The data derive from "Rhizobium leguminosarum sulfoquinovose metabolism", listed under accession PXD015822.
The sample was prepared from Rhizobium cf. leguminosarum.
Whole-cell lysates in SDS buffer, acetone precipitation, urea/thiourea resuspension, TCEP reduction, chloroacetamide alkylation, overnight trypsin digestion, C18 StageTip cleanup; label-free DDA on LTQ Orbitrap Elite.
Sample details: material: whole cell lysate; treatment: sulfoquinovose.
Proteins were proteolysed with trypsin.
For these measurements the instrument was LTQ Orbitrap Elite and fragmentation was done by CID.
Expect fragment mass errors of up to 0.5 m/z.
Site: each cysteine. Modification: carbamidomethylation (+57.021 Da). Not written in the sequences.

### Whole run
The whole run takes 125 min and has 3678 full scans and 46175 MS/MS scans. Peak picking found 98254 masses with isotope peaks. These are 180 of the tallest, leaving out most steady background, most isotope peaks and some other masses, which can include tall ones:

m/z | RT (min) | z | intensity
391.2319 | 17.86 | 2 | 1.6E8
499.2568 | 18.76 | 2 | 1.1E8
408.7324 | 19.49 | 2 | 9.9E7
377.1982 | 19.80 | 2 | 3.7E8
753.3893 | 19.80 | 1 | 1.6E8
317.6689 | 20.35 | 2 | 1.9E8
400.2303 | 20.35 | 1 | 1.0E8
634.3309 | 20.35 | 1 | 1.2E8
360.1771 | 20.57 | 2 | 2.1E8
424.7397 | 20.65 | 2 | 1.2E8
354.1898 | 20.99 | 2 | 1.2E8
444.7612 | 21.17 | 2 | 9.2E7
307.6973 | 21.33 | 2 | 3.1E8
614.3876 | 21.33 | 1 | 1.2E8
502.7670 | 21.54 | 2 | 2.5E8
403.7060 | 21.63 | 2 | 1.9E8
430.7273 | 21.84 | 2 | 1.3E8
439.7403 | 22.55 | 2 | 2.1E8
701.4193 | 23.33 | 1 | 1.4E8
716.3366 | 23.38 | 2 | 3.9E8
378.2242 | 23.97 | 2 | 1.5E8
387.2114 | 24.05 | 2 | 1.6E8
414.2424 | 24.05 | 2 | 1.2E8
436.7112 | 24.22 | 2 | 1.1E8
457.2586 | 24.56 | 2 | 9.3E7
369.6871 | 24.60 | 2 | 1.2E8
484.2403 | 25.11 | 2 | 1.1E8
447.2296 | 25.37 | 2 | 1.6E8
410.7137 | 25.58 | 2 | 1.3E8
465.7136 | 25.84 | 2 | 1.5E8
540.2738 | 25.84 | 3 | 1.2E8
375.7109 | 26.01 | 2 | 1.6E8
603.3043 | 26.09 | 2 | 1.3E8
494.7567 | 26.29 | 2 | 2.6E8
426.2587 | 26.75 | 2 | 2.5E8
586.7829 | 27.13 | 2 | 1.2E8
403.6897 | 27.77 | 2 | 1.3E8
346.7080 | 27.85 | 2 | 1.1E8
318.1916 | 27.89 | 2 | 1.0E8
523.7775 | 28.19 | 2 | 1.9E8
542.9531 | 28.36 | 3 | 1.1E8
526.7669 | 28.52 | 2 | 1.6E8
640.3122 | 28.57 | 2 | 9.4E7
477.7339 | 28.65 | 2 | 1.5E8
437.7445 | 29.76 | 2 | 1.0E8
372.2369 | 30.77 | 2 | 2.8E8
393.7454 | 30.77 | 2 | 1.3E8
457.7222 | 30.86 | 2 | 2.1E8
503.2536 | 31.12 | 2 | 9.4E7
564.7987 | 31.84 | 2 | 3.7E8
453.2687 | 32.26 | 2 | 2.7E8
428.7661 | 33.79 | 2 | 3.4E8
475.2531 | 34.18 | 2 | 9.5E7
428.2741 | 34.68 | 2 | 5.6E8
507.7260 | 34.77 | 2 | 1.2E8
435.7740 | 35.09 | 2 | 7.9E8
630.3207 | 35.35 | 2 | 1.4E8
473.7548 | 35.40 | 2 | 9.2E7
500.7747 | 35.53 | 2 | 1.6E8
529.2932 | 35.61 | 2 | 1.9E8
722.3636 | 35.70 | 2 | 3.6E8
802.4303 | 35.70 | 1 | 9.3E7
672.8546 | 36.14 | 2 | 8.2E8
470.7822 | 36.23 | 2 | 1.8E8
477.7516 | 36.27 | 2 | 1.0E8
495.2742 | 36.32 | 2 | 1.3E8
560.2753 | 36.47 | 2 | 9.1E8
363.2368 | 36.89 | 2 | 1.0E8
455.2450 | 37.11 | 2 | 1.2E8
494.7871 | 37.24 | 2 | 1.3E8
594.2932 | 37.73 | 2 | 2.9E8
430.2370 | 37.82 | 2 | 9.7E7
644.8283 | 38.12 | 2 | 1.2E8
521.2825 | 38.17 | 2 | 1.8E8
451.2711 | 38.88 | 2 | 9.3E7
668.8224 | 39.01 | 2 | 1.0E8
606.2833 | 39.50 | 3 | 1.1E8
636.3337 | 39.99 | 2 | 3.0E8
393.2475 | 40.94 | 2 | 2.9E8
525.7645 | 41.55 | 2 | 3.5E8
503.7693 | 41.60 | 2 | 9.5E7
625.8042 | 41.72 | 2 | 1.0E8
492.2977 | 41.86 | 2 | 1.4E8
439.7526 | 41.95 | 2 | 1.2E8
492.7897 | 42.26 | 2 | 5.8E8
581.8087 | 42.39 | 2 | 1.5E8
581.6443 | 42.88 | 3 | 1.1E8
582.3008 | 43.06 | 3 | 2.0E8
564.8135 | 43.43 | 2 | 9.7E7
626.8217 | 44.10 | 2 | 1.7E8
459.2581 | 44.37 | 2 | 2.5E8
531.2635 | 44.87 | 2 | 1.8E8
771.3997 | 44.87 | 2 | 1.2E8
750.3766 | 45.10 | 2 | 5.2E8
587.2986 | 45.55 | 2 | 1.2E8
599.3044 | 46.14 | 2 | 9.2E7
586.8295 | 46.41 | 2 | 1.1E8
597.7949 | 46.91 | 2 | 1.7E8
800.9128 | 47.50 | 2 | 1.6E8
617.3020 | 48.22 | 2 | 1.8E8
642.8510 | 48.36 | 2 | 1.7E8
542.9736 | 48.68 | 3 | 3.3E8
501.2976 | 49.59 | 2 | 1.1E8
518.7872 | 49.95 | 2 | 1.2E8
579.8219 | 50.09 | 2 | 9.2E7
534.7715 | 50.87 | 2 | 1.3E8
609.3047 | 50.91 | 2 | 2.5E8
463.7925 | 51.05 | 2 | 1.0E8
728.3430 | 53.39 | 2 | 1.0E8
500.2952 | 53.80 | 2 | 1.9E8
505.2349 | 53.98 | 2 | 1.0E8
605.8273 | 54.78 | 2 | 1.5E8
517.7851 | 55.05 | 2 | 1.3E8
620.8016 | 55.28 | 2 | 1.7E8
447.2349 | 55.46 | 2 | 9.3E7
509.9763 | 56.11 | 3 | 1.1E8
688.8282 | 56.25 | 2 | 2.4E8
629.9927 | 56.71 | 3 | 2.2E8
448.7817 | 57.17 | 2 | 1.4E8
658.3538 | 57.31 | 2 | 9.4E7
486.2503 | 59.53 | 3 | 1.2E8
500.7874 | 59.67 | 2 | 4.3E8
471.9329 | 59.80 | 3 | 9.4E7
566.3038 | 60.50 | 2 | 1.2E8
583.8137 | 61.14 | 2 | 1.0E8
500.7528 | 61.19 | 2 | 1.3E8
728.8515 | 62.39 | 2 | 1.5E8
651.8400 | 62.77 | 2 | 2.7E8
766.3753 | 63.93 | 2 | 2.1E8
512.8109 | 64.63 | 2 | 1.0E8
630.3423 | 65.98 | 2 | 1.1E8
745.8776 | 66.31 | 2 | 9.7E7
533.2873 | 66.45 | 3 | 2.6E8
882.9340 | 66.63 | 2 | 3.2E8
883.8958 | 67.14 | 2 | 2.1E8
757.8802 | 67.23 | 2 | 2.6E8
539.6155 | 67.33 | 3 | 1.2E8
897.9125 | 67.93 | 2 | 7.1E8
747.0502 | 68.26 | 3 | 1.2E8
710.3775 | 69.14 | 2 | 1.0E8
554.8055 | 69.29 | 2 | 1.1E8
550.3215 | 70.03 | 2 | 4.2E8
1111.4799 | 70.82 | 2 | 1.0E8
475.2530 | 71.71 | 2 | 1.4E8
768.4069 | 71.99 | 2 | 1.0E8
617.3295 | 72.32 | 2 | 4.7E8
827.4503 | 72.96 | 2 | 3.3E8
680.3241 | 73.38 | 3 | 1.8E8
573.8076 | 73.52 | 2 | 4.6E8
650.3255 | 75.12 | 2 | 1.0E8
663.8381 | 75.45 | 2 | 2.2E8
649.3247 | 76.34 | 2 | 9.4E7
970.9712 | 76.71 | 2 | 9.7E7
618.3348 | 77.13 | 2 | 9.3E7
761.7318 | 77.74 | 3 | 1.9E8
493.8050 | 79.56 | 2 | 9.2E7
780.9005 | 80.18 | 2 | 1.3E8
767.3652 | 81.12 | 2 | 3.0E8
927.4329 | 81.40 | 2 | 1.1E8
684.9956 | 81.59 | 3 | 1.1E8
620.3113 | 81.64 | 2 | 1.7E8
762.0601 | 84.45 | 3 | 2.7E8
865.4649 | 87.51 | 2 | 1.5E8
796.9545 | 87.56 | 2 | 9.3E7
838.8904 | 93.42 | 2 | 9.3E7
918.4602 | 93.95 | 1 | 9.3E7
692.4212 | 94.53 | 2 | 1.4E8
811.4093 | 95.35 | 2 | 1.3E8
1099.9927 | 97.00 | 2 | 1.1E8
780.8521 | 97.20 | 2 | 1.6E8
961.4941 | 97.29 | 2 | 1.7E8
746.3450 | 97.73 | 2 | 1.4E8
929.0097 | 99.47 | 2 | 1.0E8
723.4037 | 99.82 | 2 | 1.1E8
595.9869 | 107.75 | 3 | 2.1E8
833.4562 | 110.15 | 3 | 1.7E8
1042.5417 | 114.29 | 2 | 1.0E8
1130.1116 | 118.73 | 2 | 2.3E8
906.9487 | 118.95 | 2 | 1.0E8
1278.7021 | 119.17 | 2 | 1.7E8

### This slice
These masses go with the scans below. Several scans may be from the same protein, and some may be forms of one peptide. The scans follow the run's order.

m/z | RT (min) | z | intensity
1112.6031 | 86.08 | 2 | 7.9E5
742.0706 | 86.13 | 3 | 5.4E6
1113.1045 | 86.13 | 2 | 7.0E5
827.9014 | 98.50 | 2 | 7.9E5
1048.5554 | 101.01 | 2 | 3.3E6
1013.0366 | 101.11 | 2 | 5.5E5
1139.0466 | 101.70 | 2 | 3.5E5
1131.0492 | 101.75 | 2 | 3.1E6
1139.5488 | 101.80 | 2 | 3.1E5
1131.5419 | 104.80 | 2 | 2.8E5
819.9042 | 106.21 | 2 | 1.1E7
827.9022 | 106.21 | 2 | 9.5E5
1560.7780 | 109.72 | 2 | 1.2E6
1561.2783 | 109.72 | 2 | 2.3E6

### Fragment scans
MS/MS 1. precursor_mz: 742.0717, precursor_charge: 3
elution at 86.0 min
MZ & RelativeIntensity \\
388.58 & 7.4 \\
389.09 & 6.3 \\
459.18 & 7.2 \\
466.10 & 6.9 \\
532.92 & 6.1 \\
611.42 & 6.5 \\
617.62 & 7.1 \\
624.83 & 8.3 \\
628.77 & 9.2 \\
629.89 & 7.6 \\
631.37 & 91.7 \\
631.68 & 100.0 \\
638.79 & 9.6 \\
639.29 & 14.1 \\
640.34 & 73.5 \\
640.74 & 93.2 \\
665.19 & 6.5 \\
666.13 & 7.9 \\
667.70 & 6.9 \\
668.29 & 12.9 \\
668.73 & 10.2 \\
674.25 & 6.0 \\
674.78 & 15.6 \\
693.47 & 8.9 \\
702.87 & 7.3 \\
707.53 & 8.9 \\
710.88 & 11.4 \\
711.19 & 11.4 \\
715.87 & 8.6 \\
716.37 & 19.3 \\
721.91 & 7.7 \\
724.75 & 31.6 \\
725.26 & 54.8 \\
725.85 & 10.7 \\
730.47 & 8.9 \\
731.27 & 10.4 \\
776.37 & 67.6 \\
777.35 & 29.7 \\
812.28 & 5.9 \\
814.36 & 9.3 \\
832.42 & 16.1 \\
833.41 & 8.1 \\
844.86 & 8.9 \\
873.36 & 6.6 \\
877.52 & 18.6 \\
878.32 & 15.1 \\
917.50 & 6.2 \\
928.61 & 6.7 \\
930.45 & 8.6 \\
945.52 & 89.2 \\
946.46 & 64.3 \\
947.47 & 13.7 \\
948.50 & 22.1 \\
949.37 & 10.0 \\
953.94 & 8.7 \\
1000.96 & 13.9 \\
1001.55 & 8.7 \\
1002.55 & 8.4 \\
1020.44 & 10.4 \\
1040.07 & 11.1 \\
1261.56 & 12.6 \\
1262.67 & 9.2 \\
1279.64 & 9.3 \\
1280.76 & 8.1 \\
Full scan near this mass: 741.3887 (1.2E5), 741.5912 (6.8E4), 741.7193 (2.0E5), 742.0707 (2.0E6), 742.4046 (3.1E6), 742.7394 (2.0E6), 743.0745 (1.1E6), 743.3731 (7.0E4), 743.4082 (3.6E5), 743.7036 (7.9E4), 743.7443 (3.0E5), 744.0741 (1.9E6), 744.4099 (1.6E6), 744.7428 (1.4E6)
Proposed peptide: KQVIDFTIPYAATPAAFATAK (very high)
Fragment assignments:
640.74  y13²⁺
631.37  y13-H2O²⁺
945.52  b8
776.37  y8
946.46  b8+i
725.26  b13²⁺
777.35  y8+i
948.50  y10
877.52  y9
832.42  b7
674.78  b12²⁺
639.29  b11²⁺
731.27  b6
949.37  y10+i
814.36  b7-H2O
1279.64  y13
844.86  b16²⁺
953.94  b18²⁺
1001.55  y11-H2O
930.45  y10-H2O
715.87  b13-H2O²⁺
833.41  b7+i
1280.76  y13+i
928.61  b8-NH3
917.50  a8

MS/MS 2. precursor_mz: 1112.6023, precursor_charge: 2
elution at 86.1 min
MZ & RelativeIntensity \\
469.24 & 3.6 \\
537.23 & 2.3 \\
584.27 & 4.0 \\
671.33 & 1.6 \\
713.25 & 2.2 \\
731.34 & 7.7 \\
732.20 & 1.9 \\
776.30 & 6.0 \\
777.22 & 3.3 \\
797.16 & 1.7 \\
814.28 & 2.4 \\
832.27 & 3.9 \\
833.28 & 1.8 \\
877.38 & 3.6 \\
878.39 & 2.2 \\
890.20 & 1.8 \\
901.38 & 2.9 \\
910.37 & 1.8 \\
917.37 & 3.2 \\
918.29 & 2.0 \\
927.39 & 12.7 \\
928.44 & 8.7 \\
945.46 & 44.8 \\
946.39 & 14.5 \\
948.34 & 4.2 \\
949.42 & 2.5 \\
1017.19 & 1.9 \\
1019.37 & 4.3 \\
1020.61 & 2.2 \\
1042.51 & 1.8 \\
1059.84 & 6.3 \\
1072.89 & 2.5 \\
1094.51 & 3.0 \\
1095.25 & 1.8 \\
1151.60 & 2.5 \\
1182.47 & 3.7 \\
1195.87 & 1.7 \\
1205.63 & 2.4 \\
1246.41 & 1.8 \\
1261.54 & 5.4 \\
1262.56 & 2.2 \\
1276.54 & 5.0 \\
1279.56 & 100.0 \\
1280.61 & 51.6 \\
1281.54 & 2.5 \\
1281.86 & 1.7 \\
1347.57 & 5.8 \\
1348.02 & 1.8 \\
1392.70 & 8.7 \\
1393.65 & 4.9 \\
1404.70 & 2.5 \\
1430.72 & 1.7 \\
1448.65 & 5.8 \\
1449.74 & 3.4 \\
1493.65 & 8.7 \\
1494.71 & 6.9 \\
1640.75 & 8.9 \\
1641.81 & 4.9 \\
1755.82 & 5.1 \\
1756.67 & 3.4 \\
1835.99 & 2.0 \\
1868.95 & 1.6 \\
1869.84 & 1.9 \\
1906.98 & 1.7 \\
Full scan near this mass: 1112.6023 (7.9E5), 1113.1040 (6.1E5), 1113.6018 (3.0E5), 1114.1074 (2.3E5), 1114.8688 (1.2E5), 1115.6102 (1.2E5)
The same neutral mass as scan 1, in a different charge state and at about the same time. Shared peaks include scan 1's b6, b7, b8, y8, y9, y10 and y13.
Proposed peptide: KQVIDFTIPYAATPAAFATAK (very high)
Fragment assignments:
1279.56  y13
1280.61  y13+i
945.46  b8
946.39  b8+i
927.39  b8-H2O
1640.75  y16
1493.65  y15
1392.70  y14
731.34  b6
1494.71  y15+i
776.30  y8
1347.57  b12
1448.65  b13
1261.54  y13-H2O
1755.82  y17
1276.54  b11
1393.65  y14+i
1641.81  y16+i
1019.37  y11
948.34  y10
584.27  b5
832.27  b7
1182.47  y12
877.38  y9
469.24  b4
1449.74  b13+i
1756.67  y17+i
777.22  y8+i
917.37  a8
949.42  y10+i
814.28  b7-H2O
1205.63  b10
537.23  y5
713.25  b6-H2O
732.20  b6+i
1042.51  b9
833.28  b7+i

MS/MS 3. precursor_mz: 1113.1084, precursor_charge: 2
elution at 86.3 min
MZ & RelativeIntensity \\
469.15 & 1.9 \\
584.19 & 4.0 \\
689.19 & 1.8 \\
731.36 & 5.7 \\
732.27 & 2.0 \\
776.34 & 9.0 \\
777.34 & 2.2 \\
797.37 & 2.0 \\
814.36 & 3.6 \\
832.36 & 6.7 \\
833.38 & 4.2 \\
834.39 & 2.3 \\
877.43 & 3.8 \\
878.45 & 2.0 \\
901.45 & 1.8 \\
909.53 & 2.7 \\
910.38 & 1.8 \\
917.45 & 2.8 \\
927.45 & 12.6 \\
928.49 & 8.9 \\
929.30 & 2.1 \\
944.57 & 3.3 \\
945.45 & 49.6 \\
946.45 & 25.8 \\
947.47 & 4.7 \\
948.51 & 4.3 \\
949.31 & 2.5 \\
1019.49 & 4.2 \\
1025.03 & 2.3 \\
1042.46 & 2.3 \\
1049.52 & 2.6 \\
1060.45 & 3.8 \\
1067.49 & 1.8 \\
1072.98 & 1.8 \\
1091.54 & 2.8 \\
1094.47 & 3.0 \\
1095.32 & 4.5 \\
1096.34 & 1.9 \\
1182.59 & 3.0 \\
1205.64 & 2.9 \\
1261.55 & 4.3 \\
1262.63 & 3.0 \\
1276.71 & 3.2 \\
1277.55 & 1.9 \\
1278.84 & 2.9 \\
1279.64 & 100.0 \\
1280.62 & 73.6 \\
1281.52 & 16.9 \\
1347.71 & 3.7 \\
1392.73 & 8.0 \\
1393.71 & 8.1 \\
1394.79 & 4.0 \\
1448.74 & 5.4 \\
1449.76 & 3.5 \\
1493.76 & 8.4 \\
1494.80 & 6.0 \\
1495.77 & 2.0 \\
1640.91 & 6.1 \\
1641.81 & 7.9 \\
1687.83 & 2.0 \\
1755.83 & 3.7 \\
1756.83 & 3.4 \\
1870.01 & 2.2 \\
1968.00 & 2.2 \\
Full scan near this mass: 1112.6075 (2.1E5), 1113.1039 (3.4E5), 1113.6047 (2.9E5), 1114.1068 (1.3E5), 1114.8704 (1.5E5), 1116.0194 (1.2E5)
Proposed peptide: KQVIDFTIPYAATPAAFATAK at M+1 (very high)
Fragment assignments:
1279.64  y13
1280.62  y13+i
945.45  b8
946.45  b8+i
927.45  b8-H2O
776.34  y8
1493.76  y15
1393.71  y14+i
1392.73  y14
832.36  b7
1640.91  y16
1494.80  y15+i
731.36  b6
1448.74  b13
1261.55  y13-H2O
833.38  b7+i
1019.49  y11
584.19  b5
877.43  y9
1347.71  b12
1755.83  y17
814.36  b7-H2O
1449.76  b13+i
1756.83  y17+i
1276.71  b11
1182.59  y12
1205.64  b10
917.45  a8
1042.46  b9
777.34  y8+i
1968.00  y19
732.27  b6+i
1687.83  b16
878.45  y9+i
1277.55  b11+i

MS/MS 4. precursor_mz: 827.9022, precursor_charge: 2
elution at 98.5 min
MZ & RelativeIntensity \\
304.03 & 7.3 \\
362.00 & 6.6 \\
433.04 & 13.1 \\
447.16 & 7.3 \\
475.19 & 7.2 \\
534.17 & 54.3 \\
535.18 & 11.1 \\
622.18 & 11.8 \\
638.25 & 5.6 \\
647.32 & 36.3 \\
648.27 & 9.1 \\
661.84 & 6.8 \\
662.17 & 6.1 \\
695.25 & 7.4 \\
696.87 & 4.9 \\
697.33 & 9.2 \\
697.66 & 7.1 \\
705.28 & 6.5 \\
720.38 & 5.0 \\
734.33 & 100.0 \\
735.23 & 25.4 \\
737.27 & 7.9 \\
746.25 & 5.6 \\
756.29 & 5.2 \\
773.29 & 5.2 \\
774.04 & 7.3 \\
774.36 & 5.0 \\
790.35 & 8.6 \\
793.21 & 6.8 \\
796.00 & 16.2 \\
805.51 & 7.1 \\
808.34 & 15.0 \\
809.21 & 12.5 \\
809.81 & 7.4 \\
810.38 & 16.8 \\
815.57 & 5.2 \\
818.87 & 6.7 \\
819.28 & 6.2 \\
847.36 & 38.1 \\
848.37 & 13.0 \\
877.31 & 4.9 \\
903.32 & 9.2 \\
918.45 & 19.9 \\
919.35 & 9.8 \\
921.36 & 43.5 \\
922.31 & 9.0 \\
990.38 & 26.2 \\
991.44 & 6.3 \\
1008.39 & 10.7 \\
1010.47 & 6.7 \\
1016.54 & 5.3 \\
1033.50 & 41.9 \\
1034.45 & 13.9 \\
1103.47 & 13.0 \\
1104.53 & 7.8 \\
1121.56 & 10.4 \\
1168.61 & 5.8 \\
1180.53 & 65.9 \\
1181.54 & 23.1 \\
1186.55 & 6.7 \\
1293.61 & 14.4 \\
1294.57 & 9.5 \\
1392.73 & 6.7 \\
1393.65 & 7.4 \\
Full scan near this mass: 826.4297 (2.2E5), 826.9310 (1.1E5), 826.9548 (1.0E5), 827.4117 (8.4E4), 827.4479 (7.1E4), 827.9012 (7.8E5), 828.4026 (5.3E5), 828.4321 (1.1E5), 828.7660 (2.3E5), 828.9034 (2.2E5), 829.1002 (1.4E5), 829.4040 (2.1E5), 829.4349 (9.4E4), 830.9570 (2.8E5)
Proposed peptide: FDVIM[+15.9949]DALSITEER (very high)
Fragment assignments:
734.33  y6
1180.53  y10
534.17  y4
921.36  b8
1033.50  y9
847.36  y7
647.32  y5
990.38  b9-H2O
735.23  y6+i
1181.54  y10+i
918.45  y8
808.34  b7
1293.61  y11
1034.45  y9+i
433.04  y3
848.37  y7+i
1103.47  b10-H2O
622.18  b5
535.18  y4+i
1008.39  b9
1121.56  b10
919.35  y8+i
1294.57  y11+i
697.33  y12²⁺
903.32  b8-H2O
648.27  y5+i
922.31  b8+i
790.35  b7-H2O
737.27  b6
304.03  y2
447.16  a4
475.19  b4
818.87  precursor-H2O²⁺
1392.73  y12
362.00  b3
638.25  y11-H2O²⁺
1016.54  y9-NH3

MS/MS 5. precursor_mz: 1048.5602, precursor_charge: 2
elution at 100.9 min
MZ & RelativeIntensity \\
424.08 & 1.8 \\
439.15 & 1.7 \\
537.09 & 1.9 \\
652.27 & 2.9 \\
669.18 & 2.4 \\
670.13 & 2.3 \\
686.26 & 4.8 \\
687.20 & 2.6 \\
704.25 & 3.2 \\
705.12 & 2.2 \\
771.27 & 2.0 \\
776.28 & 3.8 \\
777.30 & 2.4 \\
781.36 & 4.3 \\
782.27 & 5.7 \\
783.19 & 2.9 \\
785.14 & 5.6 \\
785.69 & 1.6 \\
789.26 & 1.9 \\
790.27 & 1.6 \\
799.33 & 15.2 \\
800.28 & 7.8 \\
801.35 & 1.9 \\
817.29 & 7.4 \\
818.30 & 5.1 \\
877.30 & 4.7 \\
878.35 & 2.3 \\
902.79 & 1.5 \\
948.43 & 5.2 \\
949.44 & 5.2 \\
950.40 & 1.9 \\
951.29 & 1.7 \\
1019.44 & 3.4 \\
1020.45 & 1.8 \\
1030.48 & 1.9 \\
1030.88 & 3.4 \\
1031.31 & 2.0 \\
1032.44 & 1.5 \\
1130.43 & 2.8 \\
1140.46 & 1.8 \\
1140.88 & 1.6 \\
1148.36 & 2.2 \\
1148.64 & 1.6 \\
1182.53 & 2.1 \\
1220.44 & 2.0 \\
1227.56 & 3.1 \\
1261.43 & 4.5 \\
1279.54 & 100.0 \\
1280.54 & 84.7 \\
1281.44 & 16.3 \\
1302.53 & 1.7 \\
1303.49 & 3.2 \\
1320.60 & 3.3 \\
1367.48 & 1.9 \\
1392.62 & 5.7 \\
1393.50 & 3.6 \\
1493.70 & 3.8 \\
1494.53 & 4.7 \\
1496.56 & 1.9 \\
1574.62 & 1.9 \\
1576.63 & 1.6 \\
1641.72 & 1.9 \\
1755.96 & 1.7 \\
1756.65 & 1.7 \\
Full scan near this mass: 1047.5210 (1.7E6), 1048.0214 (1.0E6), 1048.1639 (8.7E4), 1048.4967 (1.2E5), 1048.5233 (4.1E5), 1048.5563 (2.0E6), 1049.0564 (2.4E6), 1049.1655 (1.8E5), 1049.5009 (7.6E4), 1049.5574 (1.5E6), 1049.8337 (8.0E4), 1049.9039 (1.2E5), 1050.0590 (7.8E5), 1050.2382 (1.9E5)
Compared with scan 2, this peptide measures about 128.08 Da lighter. Shared peaks include scan 2's y8, y9, y10, y11, y12, y13, y14 and y15. Moved by the same mass: scan 2's b7 to 704.25 (b6 here), b8 to 817.29 (b7 here), b11 to 1148.36 (b10 here), b13 to 1320.60 (b12 here).
Proposed peptide: QVIDFTIPYAATPAAFATAK (very high)
Fragment assignments:
1279.54  y13
1280.54  y13+i
799.33  b7-H2O
817.29  b7
1392.62  y14
948.43  y10
686.26  b6-H2O
877.30  y9
776.28  y8
1493.70  y15
1393.50  y14+i
1019.44  y11
1320.60  b12
704.25  b6
1303.49  b12-NH3
1130.43  b10-H2O
777.30  y8+i
1148.36  b10
1182.53  y12
1020.45  y11+i
1302.53  b12-H2O
439.15  b4-NH3

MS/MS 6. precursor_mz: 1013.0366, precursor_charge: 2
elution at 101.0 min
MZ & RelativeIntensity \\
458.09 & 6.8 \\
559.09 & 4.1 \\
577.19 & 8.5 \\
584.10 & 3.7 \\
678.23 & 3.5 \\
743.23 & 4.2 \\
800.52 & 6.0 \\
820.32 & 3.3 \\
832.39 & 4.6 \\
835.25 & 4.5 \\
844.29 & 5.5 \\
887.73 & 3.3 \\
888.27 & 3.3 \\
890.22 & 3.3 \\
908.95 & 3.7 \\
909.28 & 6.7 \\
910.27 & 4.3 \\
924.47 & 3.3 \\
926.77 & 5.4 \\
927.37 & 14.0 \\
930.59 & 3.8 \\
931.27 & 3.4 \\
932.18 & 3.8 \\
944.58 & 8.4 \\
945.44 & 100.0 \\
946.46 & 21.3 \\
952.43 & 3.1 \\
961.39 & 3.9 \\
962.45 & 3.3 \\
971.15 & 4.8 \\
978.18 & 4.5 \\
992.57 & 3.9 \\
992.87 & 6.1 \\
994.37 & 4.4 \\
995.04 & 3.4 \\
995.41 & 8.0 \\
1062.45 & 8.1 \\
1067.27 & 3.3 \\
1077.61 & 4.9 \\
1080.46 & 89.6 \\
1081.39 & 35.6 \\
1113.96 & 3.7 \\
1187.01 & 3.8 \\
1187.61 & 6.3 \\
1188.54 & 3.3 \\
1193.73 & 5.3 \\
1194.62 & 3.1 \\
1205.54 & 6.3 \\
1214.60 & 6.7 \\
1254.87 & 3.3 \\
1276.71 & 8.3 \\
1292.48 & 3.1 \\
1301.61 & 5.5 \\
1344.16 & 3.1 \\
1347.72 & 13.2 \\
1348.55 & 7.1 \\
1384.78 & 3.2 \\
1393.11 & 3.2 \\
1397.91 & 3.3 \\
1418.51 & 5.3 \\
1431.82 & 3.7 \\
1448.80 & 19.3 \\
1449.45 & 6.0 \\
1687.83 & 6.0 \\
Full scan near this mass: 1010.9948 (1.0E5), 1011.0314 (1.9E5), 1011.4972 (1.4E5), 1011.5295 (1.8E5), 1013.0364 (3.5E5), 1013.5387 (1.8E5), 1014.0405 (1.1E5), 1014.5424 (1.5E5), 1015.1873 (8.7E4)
Relative to scan 2, the neutral mass is about 199.13 Da lighter. The peaks in common include that scan's b7, b8, b10, b11, b12 and b13. Shifted by that mass: scan 2's y8 to 577.19 (y6 here), y9 to 678.23 (y7 here), y11 to 820.32 (y9 here), y13 to 1080.46 (y11 here).
Proposed peptide: KQVIDFTIPYAATPAAFAT (high)
Fragment assignments:
945.44  b8
1080.46  y11
1081.39  y11+i
946.46  b8+i
1448.80  b13
927.37  b8-H2O
1347.72  b12
577.19  y6
944.58  b18-H2O²⁺
1276.71  b11
1062.45  y11-H2O
1348.55  b12+i
1187.61  b10-H2O
1205.54  b10
1687.83  b16
832.39  b7
678.23  y7
820.32  y9

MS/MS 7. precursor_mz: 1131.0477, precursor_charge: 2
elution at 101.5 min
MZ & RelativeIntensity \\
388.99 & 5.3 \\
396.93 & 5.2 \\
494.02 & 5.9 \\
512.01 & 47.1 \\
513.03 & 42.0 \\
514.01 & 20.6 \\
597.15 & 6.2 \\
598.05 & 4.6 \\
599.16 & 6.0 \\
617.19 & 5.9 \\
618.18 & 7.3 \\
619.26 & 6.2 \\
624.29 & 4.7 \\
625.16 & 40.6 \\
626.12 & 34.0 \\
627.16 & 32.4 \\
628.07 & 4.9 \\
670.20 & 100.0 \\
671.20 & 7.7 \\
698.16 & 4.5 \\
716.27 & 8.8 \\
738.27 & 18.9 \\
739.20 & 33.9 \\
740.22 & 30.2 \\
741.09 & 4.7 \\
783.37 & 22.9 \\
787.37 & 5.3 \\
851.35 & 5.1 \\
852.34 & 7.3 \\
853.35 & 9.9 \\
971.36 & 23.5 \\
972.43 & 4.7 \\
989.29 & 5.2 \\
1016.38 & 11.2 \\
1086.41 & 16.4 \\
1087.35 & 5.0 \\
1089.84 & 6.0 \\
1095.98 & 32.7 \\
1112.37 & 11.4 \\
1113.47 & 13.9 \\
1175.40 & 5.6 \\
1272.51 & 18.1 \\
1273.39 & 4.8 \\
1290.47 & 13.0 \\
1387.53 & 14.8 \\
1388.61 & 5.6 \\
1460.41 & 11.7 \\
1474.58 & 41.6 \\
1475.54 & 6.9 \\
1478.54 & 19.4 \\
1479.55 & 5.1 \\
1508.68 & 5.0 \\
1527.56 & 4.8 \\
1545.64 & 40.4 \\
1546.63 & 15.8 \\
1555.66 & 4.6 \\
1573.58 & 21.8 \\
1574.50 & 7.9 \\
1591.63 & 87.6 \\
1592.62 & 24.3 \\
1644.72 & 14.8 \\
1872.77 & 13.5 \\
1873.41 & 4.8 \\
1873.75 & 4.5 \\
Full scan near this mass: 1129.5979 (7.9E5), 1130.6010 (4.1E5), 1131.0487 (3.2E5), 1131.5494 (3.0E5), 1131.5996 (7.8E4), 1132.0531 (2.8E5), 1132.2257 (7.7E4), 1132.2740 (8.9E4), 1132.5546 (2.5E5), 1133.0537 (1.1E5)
Proposed peptide: IECTLVASDWDGMIPALNAGK (very high)
Fragment assignments:
670.20  y7
1591.63  b14
1474.58  y14
1545.64  y15
1592.62  b14+i
971.36  b9-H2O or y10
783.37  y8
1573.58  b14-H2O
1478.54  b13
738.27  y14²⁺
1272.51  y12
1086.41  y11
1546.63  y15+i
1387.53  y13
1644.72  y16
1872.77  b17
1290.47  b11
1460.41  b13-H2O
716.27  b6
1574.50  b14-H2O+i
671.20  y7+i
1475.54  y14+i
599.16  b5-H2O
617.19  b5
1175.40  b10
1388.61  y13+i
388.99  y4
787.37  b7
989.29  b9
1479.55  b13+i
1087.35  y11+i
1527.56  y15-H2O
1273.39  y12+i
698.16  b6-H2O

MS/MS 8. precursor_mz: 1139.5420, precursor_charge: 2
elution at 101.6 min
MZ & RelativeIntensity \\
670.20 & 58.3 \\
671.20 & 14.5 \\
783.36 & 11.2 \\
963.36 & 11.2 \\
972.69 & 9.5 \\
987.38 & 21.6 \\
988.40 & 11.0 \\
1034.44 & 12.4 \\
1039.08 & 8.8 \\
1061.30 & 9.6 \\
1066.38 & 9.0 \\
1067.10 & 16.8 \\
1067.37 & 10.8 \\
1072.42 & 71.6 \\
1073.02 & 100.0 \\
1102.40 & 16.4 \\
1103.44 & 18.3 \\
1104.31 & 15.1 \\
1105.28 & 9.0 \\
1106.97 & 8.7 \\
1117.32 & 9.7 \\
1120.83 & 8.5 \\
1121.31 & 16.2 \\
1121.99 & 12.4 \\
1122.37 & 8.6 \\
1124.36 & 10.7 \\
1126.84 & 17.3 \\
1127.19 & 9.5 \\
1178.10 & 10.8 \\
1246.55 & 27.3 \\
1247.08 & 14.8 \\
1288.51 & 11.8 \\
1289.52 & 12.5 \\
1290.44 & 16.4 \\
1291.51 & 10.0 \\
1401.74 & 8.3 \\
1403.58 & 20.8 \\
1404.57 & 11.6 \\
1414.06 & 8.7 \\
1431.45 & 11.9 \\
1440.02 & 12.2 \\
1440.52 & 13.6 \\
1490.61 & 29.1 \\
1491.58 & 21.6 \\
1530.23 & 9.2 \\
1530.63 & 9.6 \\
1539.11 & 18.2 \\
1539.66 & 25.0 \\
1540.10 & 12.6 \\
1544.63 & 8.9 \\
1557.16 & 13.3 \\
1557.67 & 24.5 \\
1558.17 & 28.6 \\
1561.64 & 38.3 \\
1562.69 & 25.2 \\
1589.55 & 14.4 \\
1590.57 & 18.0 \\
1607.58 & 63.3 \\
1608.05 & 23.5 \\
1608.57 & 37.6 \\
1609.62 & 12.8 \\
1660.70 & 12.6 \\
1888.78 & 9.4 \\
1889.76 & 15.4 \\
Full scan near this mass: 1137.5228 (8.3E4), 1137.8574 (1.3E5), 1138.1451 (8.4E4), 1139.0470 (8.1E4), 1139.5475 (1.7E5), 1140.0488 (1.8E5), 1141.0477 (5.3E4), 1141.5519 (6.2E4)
Proposed peptide: IECTLVASDWDGM[+15.9949]IPALNAGK at M+1 (high)
Fragment assignments:
1607.58  b14
670.20  y7
1561.64  y15
1490.61  y14
1562.69  y15+i
1491.58  y14+i
987.38  y10
1403.58  y13
1102.40  y11
1290.44  b11
671.20  y7+i
1589.55  b14-H2O
1660.70  y16
1288.51  y12
1404.57  y13+i
783.36  y8
988.40  y10+i
1291.51  b11+i
1888.78  b17
1544.63  y15-NH3

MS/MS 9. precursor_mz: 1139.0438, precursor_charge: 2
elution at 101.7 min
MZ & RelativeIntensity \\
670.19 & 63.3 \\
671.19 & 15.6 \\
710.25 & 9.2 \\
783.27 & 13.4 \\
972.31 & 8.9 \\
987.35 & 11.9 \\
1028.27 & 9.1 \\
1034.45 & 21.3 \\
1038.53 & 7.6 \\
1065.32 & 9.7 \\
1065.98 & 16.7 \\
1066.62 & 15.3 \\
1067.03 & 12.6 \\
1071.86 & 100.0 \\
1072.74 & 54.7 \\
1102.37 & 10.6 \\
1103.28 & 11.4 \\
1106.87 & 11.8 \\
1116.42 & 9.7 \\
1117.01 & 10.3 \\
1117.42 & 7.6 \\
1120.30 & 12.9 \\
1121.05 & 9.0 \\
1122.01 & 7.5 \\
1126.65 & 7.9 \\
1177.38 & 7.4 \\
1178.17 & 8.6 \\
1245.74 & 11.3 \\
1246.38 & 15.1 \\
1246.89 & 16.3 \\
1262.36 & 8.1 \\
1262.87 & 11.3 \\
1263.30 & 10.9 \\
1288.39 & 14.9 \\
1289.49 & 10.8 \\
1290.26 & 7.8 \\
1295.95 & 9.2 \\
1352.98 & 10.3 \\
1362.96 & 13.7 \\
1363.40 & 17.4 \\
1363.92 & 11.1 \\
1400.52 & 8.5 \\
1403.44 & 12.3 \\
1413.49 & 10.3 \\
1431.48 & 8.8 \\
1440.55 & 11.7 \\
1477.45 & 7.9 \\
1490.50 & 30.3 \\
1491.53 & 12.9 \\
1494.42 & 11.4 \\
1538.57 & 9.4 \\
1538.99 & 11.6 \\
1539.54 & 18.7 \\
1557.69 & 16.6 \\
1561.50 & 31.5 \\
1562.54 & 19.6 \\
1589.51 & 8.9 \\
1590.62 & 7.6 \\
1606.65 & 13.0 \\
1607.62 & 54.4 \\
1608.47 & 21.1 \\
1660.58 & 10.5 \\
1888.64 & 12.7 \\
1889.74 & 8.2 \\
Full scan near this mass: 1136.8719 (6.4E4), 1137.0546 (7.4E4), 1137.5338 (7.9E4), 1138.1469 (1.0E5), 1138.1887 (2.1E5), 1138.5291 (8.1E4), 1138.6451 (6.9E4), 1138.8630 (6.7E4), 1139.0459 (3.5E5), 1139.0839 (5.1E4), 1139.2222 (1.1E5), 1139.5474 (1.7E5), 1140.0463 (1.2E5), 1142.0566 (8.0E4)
Relative to scan 7, this peptide measures about 15.99 Da heavier. Recurring here: that scan's y7 and y8. Moved by the same mass: that scan's b13 to 1494.42, b14 to 1607.62, b17 to 1888.64, y11 to 1102.37, y12 to 1288.39.
Proposed peptide: IECTLVASDWDGM[+15.9949]IPALNAGK (very high)
Fragment assignments:
670.19  y7
1607.62  b14
1561.50  y15
1490.50  y14
1608.47  b14+i
1562.54  y15+i
671.19  y7+i
1288.39  y12
783.27  y8
1491.53  y14+i
1888.64  b17
1403.44  y13
987.35  y10
1494.42  b13
1289.49  y12+i
1102.37  y11
1660.58  y16
1589.51  b14-H2O
1889.74  b17+i
1477.45  b13-NH3
1590.62  b14-H2O+i

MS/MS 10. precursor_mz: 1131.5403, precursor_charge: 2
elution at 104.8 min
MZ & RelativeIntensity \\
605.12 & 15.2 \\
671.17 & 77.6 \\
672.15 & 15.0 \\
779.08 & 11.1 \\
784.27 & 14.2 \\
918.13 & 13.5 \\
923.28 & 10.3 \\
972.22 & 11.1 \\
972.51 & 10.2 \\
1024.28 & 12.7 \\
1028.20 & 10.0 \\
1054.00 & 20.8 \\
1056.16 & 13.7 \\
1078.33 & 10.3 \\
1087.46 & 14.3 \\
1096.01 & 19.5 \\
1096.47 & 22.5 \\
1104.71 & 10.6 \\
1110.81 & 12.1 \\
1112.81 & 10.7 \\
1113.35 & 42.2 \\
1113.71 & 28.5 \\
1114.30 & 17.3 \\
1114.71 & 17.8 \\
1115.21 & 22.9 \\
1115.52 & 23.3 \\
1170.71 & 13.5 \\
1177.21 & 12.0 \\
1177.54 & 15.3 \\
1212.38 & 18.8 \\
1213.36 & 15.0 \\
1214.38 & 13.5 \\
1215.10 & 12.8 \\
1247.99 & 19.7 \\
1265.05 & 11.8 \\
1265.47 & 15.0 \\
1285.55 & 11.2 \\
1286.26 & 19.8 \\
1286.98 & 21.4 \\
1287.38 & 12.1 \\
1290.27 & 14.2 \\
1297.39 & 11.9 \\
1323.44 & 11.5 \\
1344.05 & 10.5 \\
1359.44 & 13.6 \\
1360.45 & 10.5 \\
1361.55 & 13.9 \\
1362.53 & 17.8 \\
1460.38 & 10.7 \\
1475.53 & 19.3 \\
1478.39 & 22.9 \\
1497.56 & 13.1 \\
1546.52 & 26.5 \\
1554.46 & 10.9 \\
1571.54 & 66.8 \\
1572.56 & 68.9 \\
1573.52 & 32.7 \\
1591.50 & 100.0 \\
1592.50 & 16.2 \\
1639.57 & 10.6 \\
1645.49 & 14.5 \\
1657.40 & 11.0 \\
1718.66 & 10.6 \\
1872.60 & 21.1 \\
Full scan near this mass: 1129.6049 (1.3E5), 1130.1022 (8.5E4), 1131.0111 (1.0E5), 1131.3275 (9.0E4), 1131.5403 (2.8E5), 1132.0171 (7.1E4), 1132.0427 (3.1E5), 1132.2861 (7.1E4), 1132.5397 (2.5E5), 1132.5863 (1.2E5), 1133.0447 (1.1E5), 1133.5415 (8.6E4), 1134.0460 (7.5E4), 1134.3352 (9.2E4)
Against scan 7, this peptide measures about 0.99 Da heavier. Recurring here: scan 7's b11, b13, b14 and b17.
Proposed peptide: IECTLVASDWDGMIPALN[+0.9840]AGK (moderate)
Fragment assignments:
1591.50  b14
671.17  y7
1546.52  y15
1478.39  b13
1872.60  b17
1475.53  y14
1592.50  b14+i
672.15  y7+i
1645.49  y16
1087.46  y11
1290.27  b11
784.27  y8
972.22  y10 or b9-NH3
1460.38  b13-H2O

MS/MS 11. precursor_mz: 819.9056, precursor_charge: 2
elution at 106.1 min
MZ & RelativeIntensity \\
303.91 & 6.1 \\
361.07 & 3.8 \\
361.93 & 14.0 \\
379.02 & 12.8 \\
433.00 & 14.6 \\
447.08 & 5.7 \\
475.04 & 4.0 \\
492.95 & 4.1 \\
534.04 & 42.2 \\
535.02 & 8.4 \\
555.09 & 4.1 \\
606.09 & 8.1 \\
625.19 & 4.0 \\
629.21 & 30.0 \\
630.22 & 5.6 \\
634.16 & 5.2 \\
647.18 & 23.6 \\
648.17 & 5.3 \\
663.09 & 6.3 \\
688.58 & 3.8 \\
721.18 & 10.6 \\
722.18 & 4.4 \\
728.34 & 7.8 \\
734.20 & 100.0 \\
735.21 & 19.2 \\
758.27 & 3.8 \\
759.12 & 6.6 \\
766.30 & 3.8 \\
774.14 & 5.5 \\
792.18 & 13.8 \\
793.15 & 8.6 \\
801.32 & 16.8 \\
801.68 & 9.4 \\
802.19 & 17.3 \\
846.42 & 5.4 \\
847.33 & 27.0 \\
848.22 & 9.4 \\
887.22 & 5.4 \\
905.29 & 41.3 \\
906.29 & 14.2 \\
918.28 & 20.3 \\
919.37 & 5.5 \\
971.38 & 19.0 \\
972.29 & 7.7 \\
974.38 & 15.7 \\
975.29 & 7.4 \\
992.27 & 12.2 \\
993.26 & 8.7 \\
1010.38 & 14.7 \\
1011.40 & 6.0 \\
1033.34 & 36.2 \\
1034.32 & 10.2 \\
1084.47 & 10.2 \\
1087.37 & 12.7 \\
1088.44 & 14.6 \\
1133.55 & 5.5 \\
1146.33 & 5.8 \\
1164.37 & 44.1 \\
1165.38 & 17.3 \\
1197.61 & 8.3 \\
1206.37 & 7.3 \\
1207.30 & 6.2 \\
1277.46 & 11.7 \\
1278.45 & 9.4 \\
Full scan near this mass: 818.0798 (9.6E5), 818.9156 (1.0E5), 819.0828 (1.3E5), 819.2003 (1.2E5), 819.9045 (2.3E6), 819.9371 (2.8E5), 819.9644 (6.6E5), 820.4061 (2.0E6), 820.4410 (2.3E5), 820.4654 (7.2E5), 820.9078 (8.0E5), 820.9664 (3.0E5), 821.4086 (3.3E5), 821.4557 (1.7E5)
Against scan 4, the neutral mass is about 15.99 Da lighter. The peaks in common include that scan's y2, y3, y4, y5, y6, y7, y8 and y9. Shifted by that mass: that scan's b5 to 606.09, b6 to 721.18, b7 to 792.18, b8 to 905.29, b9 to 992.27.
Proposed peptide: FDVIMDALSITEER (very high)
Fragment assignments:
734.20  y6
1164.37  y10
534.04  y4
905.29  b8
1033.34  y9
629.21  y5-H2O
847.33  y7
647.18  y5
918.28  y8
735.21  y6+i
1165.38  y10+i
974.38  b9-H2O
433.00  y3
906.29  b8+i
361.93  b3
792.18  b7
1087.37  b10-H2O
992.27  b9
1277.46  y11
721.18  b6
1034.32  y9+i
1278.45  y11+i
848.22  y7+i
993.26  b9+i
793.15  b7+i
535.02  y4+i
606.09  b5
1206.37  b11
1207.30  b11+i
303.91  y2
1146.33  y10-H2O
447.08  a4
919.37  y8+i
774.14  b7-H2O
887.22  b8-H2O
648.17  y5+i
722.18  b6+i
475.04  b4

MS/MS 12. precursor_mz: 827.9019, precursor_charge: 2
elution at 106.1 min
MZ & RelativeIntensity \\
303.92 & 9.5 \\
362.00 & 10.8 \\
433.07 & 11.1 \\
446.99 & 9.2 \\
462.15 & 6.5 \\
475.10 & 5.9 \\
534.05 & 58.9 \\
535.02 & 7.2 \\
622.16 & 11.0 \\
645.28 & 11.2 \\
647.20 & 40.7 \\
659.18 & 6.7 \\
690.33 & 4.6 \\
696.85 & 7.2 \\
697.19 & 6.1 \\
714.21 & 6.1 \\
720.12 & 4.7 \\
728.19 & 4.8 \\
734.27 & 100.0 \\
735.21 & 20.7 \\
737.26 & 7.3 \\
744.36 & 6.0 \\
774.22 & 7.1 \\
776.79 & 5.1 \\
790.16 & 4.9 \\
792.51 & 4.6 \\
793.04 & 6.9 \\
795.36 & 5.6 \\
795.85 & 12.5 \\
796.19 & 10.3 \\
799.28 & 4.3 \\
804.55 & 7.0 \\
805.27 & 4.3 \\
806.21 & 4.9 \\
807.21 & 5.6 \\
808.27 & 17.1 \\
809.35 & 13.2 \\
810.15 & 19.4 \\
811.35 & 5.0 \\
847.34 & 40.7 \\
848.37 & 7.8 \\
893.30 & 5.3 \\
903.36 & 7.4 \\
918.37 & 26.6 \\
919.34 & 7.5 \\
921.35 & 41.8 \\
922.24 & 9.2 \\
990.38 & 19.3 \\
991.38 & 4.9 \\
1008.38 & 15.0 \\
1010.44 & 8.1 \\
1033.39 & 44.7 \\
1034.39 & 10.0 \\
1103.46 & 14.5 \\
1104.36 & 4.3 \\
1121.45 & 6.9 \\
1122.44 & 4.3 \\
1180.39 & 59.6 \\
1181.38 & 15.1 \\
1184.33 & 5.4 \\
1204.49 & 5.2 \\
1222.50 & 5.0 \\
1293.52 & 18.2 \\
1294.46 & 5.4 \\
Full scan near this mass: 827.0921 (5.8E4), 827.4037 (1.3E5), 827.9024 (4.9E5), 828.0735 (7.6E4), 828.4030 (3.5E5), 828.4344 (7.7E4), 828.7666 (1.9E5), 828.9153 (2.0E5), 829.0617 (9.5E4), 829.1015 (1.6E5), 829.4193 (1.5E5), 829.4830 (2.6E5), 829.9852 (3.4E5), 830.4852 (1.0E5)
Same precursor as scan 4, but 8 min later. Recurring here: scan 4's y5, y6, y7, y8, y9, y10, y11 and y12²⁺.
Proposed peptide: FDVIM[+15.9949]DALSITEER (very high)
Fragment assignments:
734.27  y6
1180.39  y10
534.05  y4
1033.39  y9
921.35  b8
847.34  y7
647.20  y5
918.37  y8
735.21  y6+i
990.38  b9-H2O
1293.52  y11
808.27  b7
1181.38  y10+i
1008.38  b9
1103.46  b10-H2O
433.07  y3
622.16  b5
362.00  b3
1034.39  y9+i
303.92  y2
922.24  b8+i
848.37  y7+i
919.34  y8+i
903.36  b8-H2O
737.26  b6
535.02  y4+i
696.85  y12²⁺
1121.45  b10
475.10  b4
1294.46  y11+i
893.30  a8
1204.49  b11-H2O
1222.50  b11
790.16  b7-H2O
991.38  b9-H2O+i
720.12  b6-NH3
1104.36  b10-H2O+i
1122.44  b10+i

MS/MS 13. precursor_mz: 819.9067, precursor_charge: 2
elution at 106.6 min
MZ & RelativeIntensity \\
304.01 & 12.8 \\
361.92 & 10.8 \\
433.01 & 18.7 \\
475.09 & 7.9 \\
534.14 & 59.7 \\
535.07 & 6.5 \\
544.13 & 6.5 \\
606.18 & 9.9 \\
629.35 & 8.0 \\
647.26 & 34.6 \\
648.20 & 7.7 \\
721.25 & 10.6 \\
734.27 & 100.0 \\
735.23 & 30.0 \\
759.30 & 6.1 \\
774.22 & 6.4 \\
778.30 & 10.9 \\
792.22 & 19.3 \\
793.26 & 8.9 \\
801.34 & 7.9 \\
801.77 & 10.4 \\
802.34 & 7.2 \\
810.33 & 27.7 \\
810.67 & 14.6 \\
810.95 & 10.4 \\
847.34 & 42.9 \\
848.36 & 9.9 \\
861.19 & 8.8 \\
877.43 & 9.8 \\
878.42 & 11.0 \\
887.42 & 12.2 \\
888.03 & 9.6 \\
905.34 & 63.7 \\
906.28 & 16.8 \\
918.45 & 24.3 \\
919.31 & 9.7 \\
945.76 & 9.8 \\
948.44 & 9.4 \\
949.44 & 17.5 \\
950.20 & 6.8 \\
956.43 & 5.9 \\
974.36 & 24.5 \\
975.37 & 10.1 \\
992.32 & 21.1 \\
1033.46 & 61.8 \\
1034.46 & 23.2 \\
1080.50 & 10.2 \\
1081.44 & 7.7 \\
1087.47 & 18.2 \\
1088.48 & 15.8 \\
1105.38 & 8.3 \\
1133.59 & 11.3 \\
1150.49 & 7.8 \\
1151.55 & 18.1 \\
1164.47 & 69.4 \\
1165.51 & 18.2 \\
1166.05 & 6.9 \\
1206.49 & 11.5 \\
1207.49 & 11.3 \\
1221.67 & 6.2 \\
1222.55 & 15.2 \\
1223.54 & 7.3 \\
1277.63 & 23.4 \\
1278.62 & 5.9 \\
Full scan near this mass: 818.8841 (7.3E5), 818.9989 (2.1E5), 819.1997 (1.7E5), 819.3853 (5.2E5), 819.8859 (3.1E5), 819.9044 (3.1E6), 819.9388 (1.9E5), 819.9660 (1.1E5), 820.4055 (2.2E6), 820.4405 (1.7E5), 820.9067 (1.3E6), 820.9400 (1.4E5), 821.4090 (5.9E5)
Same precursor as scan 11. Recurring here: scan 11's y4, y5, y6, y7, y8, y9, y10 and y11.
Proposed peptide: FDVIMDALSITEER (very high)
Fragment assignments:
734.27  y6
1164.47  y10
905.34  b8
1033.46  y9
534.14  y4
847.34  y7
647.26  y5
735.23  y6+i
974.36  b9-H2O
918.45  y8
1277.63  y11
1034.46  y9+i
992.32  b9
792.22  b7
433.01  y3
1165.51  y10+i
1087.47  b10-H2O
906.28  b8+i
1088.48  b10-H2O+i
810.67  precursor-H2O²⁺
304.01  y2
887.42  b8-H2O
1206.49  b11
721.25  b6
975.37  b9-H2O+i
606.18  b5
848.36  y7+i
919.31  y8+i
793.26  b7+i
1105.38  b10
629.35  y5-H2O
475.09  b4
648.20  y5+i
535.07  y4+i
774.22  b7-H2O
1278.62  y11+i

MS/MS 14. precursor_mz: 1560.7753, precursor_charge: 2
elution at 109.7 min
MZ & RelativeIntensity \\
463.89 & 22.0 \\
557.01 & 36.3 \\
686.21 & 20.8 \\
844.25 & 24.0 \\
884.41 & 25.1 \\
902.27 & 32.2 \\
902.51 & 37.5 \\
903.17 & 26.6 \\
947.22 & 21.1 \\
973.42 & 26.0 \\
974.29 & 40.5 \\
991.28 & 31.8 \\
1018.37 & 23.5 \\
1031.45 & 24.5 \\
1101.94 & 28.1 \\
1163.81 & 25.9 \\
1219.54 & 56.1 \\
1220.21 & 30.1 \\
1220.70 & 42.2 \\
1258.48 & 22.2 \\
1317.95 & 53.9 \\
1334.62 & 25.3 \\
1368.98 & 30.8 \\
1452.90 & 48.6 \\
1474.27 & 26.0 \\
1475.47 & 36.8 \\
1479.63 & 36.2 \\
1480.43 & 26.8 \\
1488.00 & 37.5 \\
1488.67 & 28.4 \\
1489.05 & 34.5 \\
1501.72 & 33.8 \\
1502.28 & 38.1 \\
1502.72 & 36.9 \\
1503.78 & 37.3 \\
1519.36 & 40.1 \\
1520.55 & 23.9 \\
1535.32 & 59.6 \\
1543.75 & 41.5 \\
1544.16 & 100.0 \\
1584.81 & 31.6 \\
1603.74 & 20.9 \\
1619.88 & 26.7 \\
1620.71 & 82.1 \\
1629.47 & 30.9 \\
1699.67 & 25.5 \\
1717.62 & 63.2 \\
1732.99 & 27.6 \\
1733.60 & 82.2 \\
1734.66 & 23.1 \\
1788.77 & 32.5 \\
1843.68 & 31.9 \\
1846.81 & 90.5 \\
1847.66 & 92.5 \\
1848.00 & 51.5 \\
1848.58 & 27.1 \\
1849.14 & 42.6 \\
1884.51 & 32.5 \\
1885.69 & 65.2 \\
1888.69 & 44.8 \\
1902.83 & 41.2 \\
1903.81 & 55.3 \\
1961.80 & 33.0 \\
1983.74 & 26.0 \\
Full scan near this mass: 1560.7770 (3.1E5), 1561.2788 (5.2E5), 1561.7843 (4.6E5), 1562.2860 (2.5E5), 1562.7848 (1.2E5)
Proposed peptide: ATITLEGAYAPWNLTNADGTLGGFEPELAK (high)
Fragment assignments:
1847.66  y18+i
1846.81  y18
1903.81  b18+i
1902.83  b18
902.51  b9-H2O
1501.72  b14
991.28  b10
1584.81  b15-H2O
1732.99  y17
1619.88  y16
973.42  b10-H2O
1699.67  b16-NH3
947.22  y9
686.21  y6 or b7

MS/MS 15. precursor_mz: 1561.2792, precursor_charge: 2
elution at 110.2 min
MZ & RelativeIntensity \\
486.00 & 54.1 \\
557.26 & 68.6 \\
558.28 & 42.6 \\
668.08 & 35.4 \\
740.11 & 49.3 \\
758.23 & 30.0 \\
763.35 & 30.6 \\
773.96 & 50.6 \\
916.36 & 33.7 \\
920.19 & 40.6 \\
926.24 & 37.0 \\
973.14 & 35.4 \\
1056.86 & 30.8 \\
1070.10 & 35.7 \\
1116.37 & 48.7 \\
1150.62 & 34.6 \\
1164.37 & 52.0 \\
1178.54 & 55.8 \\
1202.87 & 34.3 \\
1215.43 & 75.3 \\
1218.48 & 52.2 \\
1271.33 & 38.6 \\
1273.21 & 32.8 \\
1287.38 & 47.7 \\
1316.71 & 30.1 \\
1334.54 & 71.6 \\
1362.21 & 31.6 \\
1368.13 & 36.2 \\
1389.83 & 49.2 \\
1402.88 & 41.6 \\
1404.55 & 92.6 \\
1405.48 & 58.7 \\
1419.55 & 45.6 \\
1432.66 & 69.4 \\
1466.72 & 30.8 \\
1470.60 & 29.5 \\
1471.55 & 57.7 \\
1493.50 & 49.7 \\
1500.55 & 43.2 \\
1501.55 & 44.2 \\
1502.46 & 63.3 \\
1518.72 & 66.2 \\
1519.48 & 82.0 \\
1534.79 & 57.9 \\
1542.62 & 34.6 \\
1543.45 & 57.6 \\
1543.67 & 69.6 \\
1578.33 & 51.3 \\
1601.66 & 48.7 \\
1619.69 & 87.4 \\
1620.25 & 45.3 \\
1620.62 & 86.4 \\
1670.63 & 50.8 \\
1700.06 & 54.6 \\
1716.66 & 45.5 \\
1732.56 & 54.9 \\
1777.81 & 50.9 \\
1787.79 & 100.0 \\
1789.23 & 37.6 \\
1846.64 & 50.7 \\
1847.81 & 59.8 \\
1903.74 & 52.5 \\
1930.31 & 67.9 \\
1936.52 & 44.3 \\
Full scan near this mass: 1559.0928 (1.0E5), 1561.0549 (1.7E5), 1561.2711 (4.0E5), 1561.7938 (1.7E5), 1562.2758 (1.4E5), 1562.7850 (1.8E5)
Proposed peptide: ATITLEGAYAPWNLTNADGTLGGFEPELAK at M+1 (low) / ATITLEGAYAPWN[+0.9840]LTNADGTLGGFEPELAK (very low)
A deamidated peptide is hard to tell from a heavier isotope of the unmodified one.
Fragment assignments, taking the likeliest candidate:
1787.79  b17
1404.55  y14
1619.69  y16
557.26  y5
1518.72  y15
1847.81  y18+i
1405.48  y14+i
1732.56  y17
1218.48  y12
1846.64  y18
1716.66  b16
1501.55  b14
920.19  b9

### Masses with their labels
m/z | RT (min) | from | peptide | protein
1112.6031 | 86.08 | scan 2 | KQVIDFTIPYAATPAAFATAK | Octopine/nopaline transport system substrate-binding protein (A0A7W9ZRU7)
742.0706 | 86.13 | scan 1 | KQVIDFTIPYAATPAAFATAK | Octopine/nopaline transport system substrate-binding protein (A0A7W9ZRU7)
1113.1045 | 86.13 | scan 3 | KQVIDFTIPYAATPAAFATAK at M+1 | Octopine/nopaline transport system substrate-binding protein (A0A7W9ZRU7)
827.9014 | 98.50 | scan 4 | FDVIM[+15.9949]DALSITEER | Octopine/nopaline transport system substrate-binding protein (A0A7W9ZRU7)
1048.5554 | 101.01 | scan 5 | QVIDFTIPYAATPAAFATAK | Octopine/nopaline transport system substrate-binding protein (A0A7W9ZRU7)
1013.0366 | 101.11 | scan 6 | KQVIDFTIPYAATPAAFAT | Octopine/nopaline transport system substrate-binding protein (A0A7W9ZRU7)
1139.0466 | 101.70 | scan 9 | IECTLVASDWDGM[+15.9949]IPALNAGK | Octopine/nopaline transport system substrate-binding protein (A0A7W9ZRU7)
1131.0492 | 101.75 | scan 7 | IECTLVASDWDGMIPALNAGK | Octopine/nopaline transport system substrate-binding protein (A0A7W9ZRU7)
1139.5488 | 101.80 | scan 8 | IECTLVASDWDGM[+15.9949]IPALNAGK at M+1 | Octopine/nopaline transport system substrate-binding protein (A0A7W9ZRU7)
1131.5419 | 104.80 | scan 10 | IECTLVASDWDGMIPALN[+0.9840]AGK (uncertain) | Octopine/nopaline transport system substrate-binding protein (A0A7W9ZRU7), if the peptide is right
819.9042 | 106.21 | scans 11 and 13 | FDVIMDALSITEER | Octopine/nopaline transport system substrate-binding protein (A0A7W9ZRU7)
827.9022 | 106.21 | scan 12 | FDVIM[+15.9949]DALSITEER | Octopine/nopaline transport system substrate-binding protein (A0A7W9ZRU7)
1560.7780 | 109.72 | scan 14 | ATITLEGAYAPWNLTNADGTLGGFEPELAK | Octopine/nopaline transport system substrate-binding protein (A0A7W9ZRU7)
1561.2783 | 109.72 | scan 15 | ATITLEGAYAPWNLTNADGTLGGFEPELAK at M+1 (only a guess) | Octopine/nopaline transport system substrate-binding protein (A0A7W9ZRU7), if the peptide is right

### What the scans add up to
- Scans 1, 2, 3, 4, 5, 6, 7, 8, 9, 11, 12, 13 and 14: 6 peptides of Octopine/nopaline transport system substrate-binding protein (GGE66_002048, A0A7W9ZRU7, Rhizobium leguminosarum). These scans cover residues 29-58 and 66-121 of its 280 residues. Scans 10 and 15 may belong here too.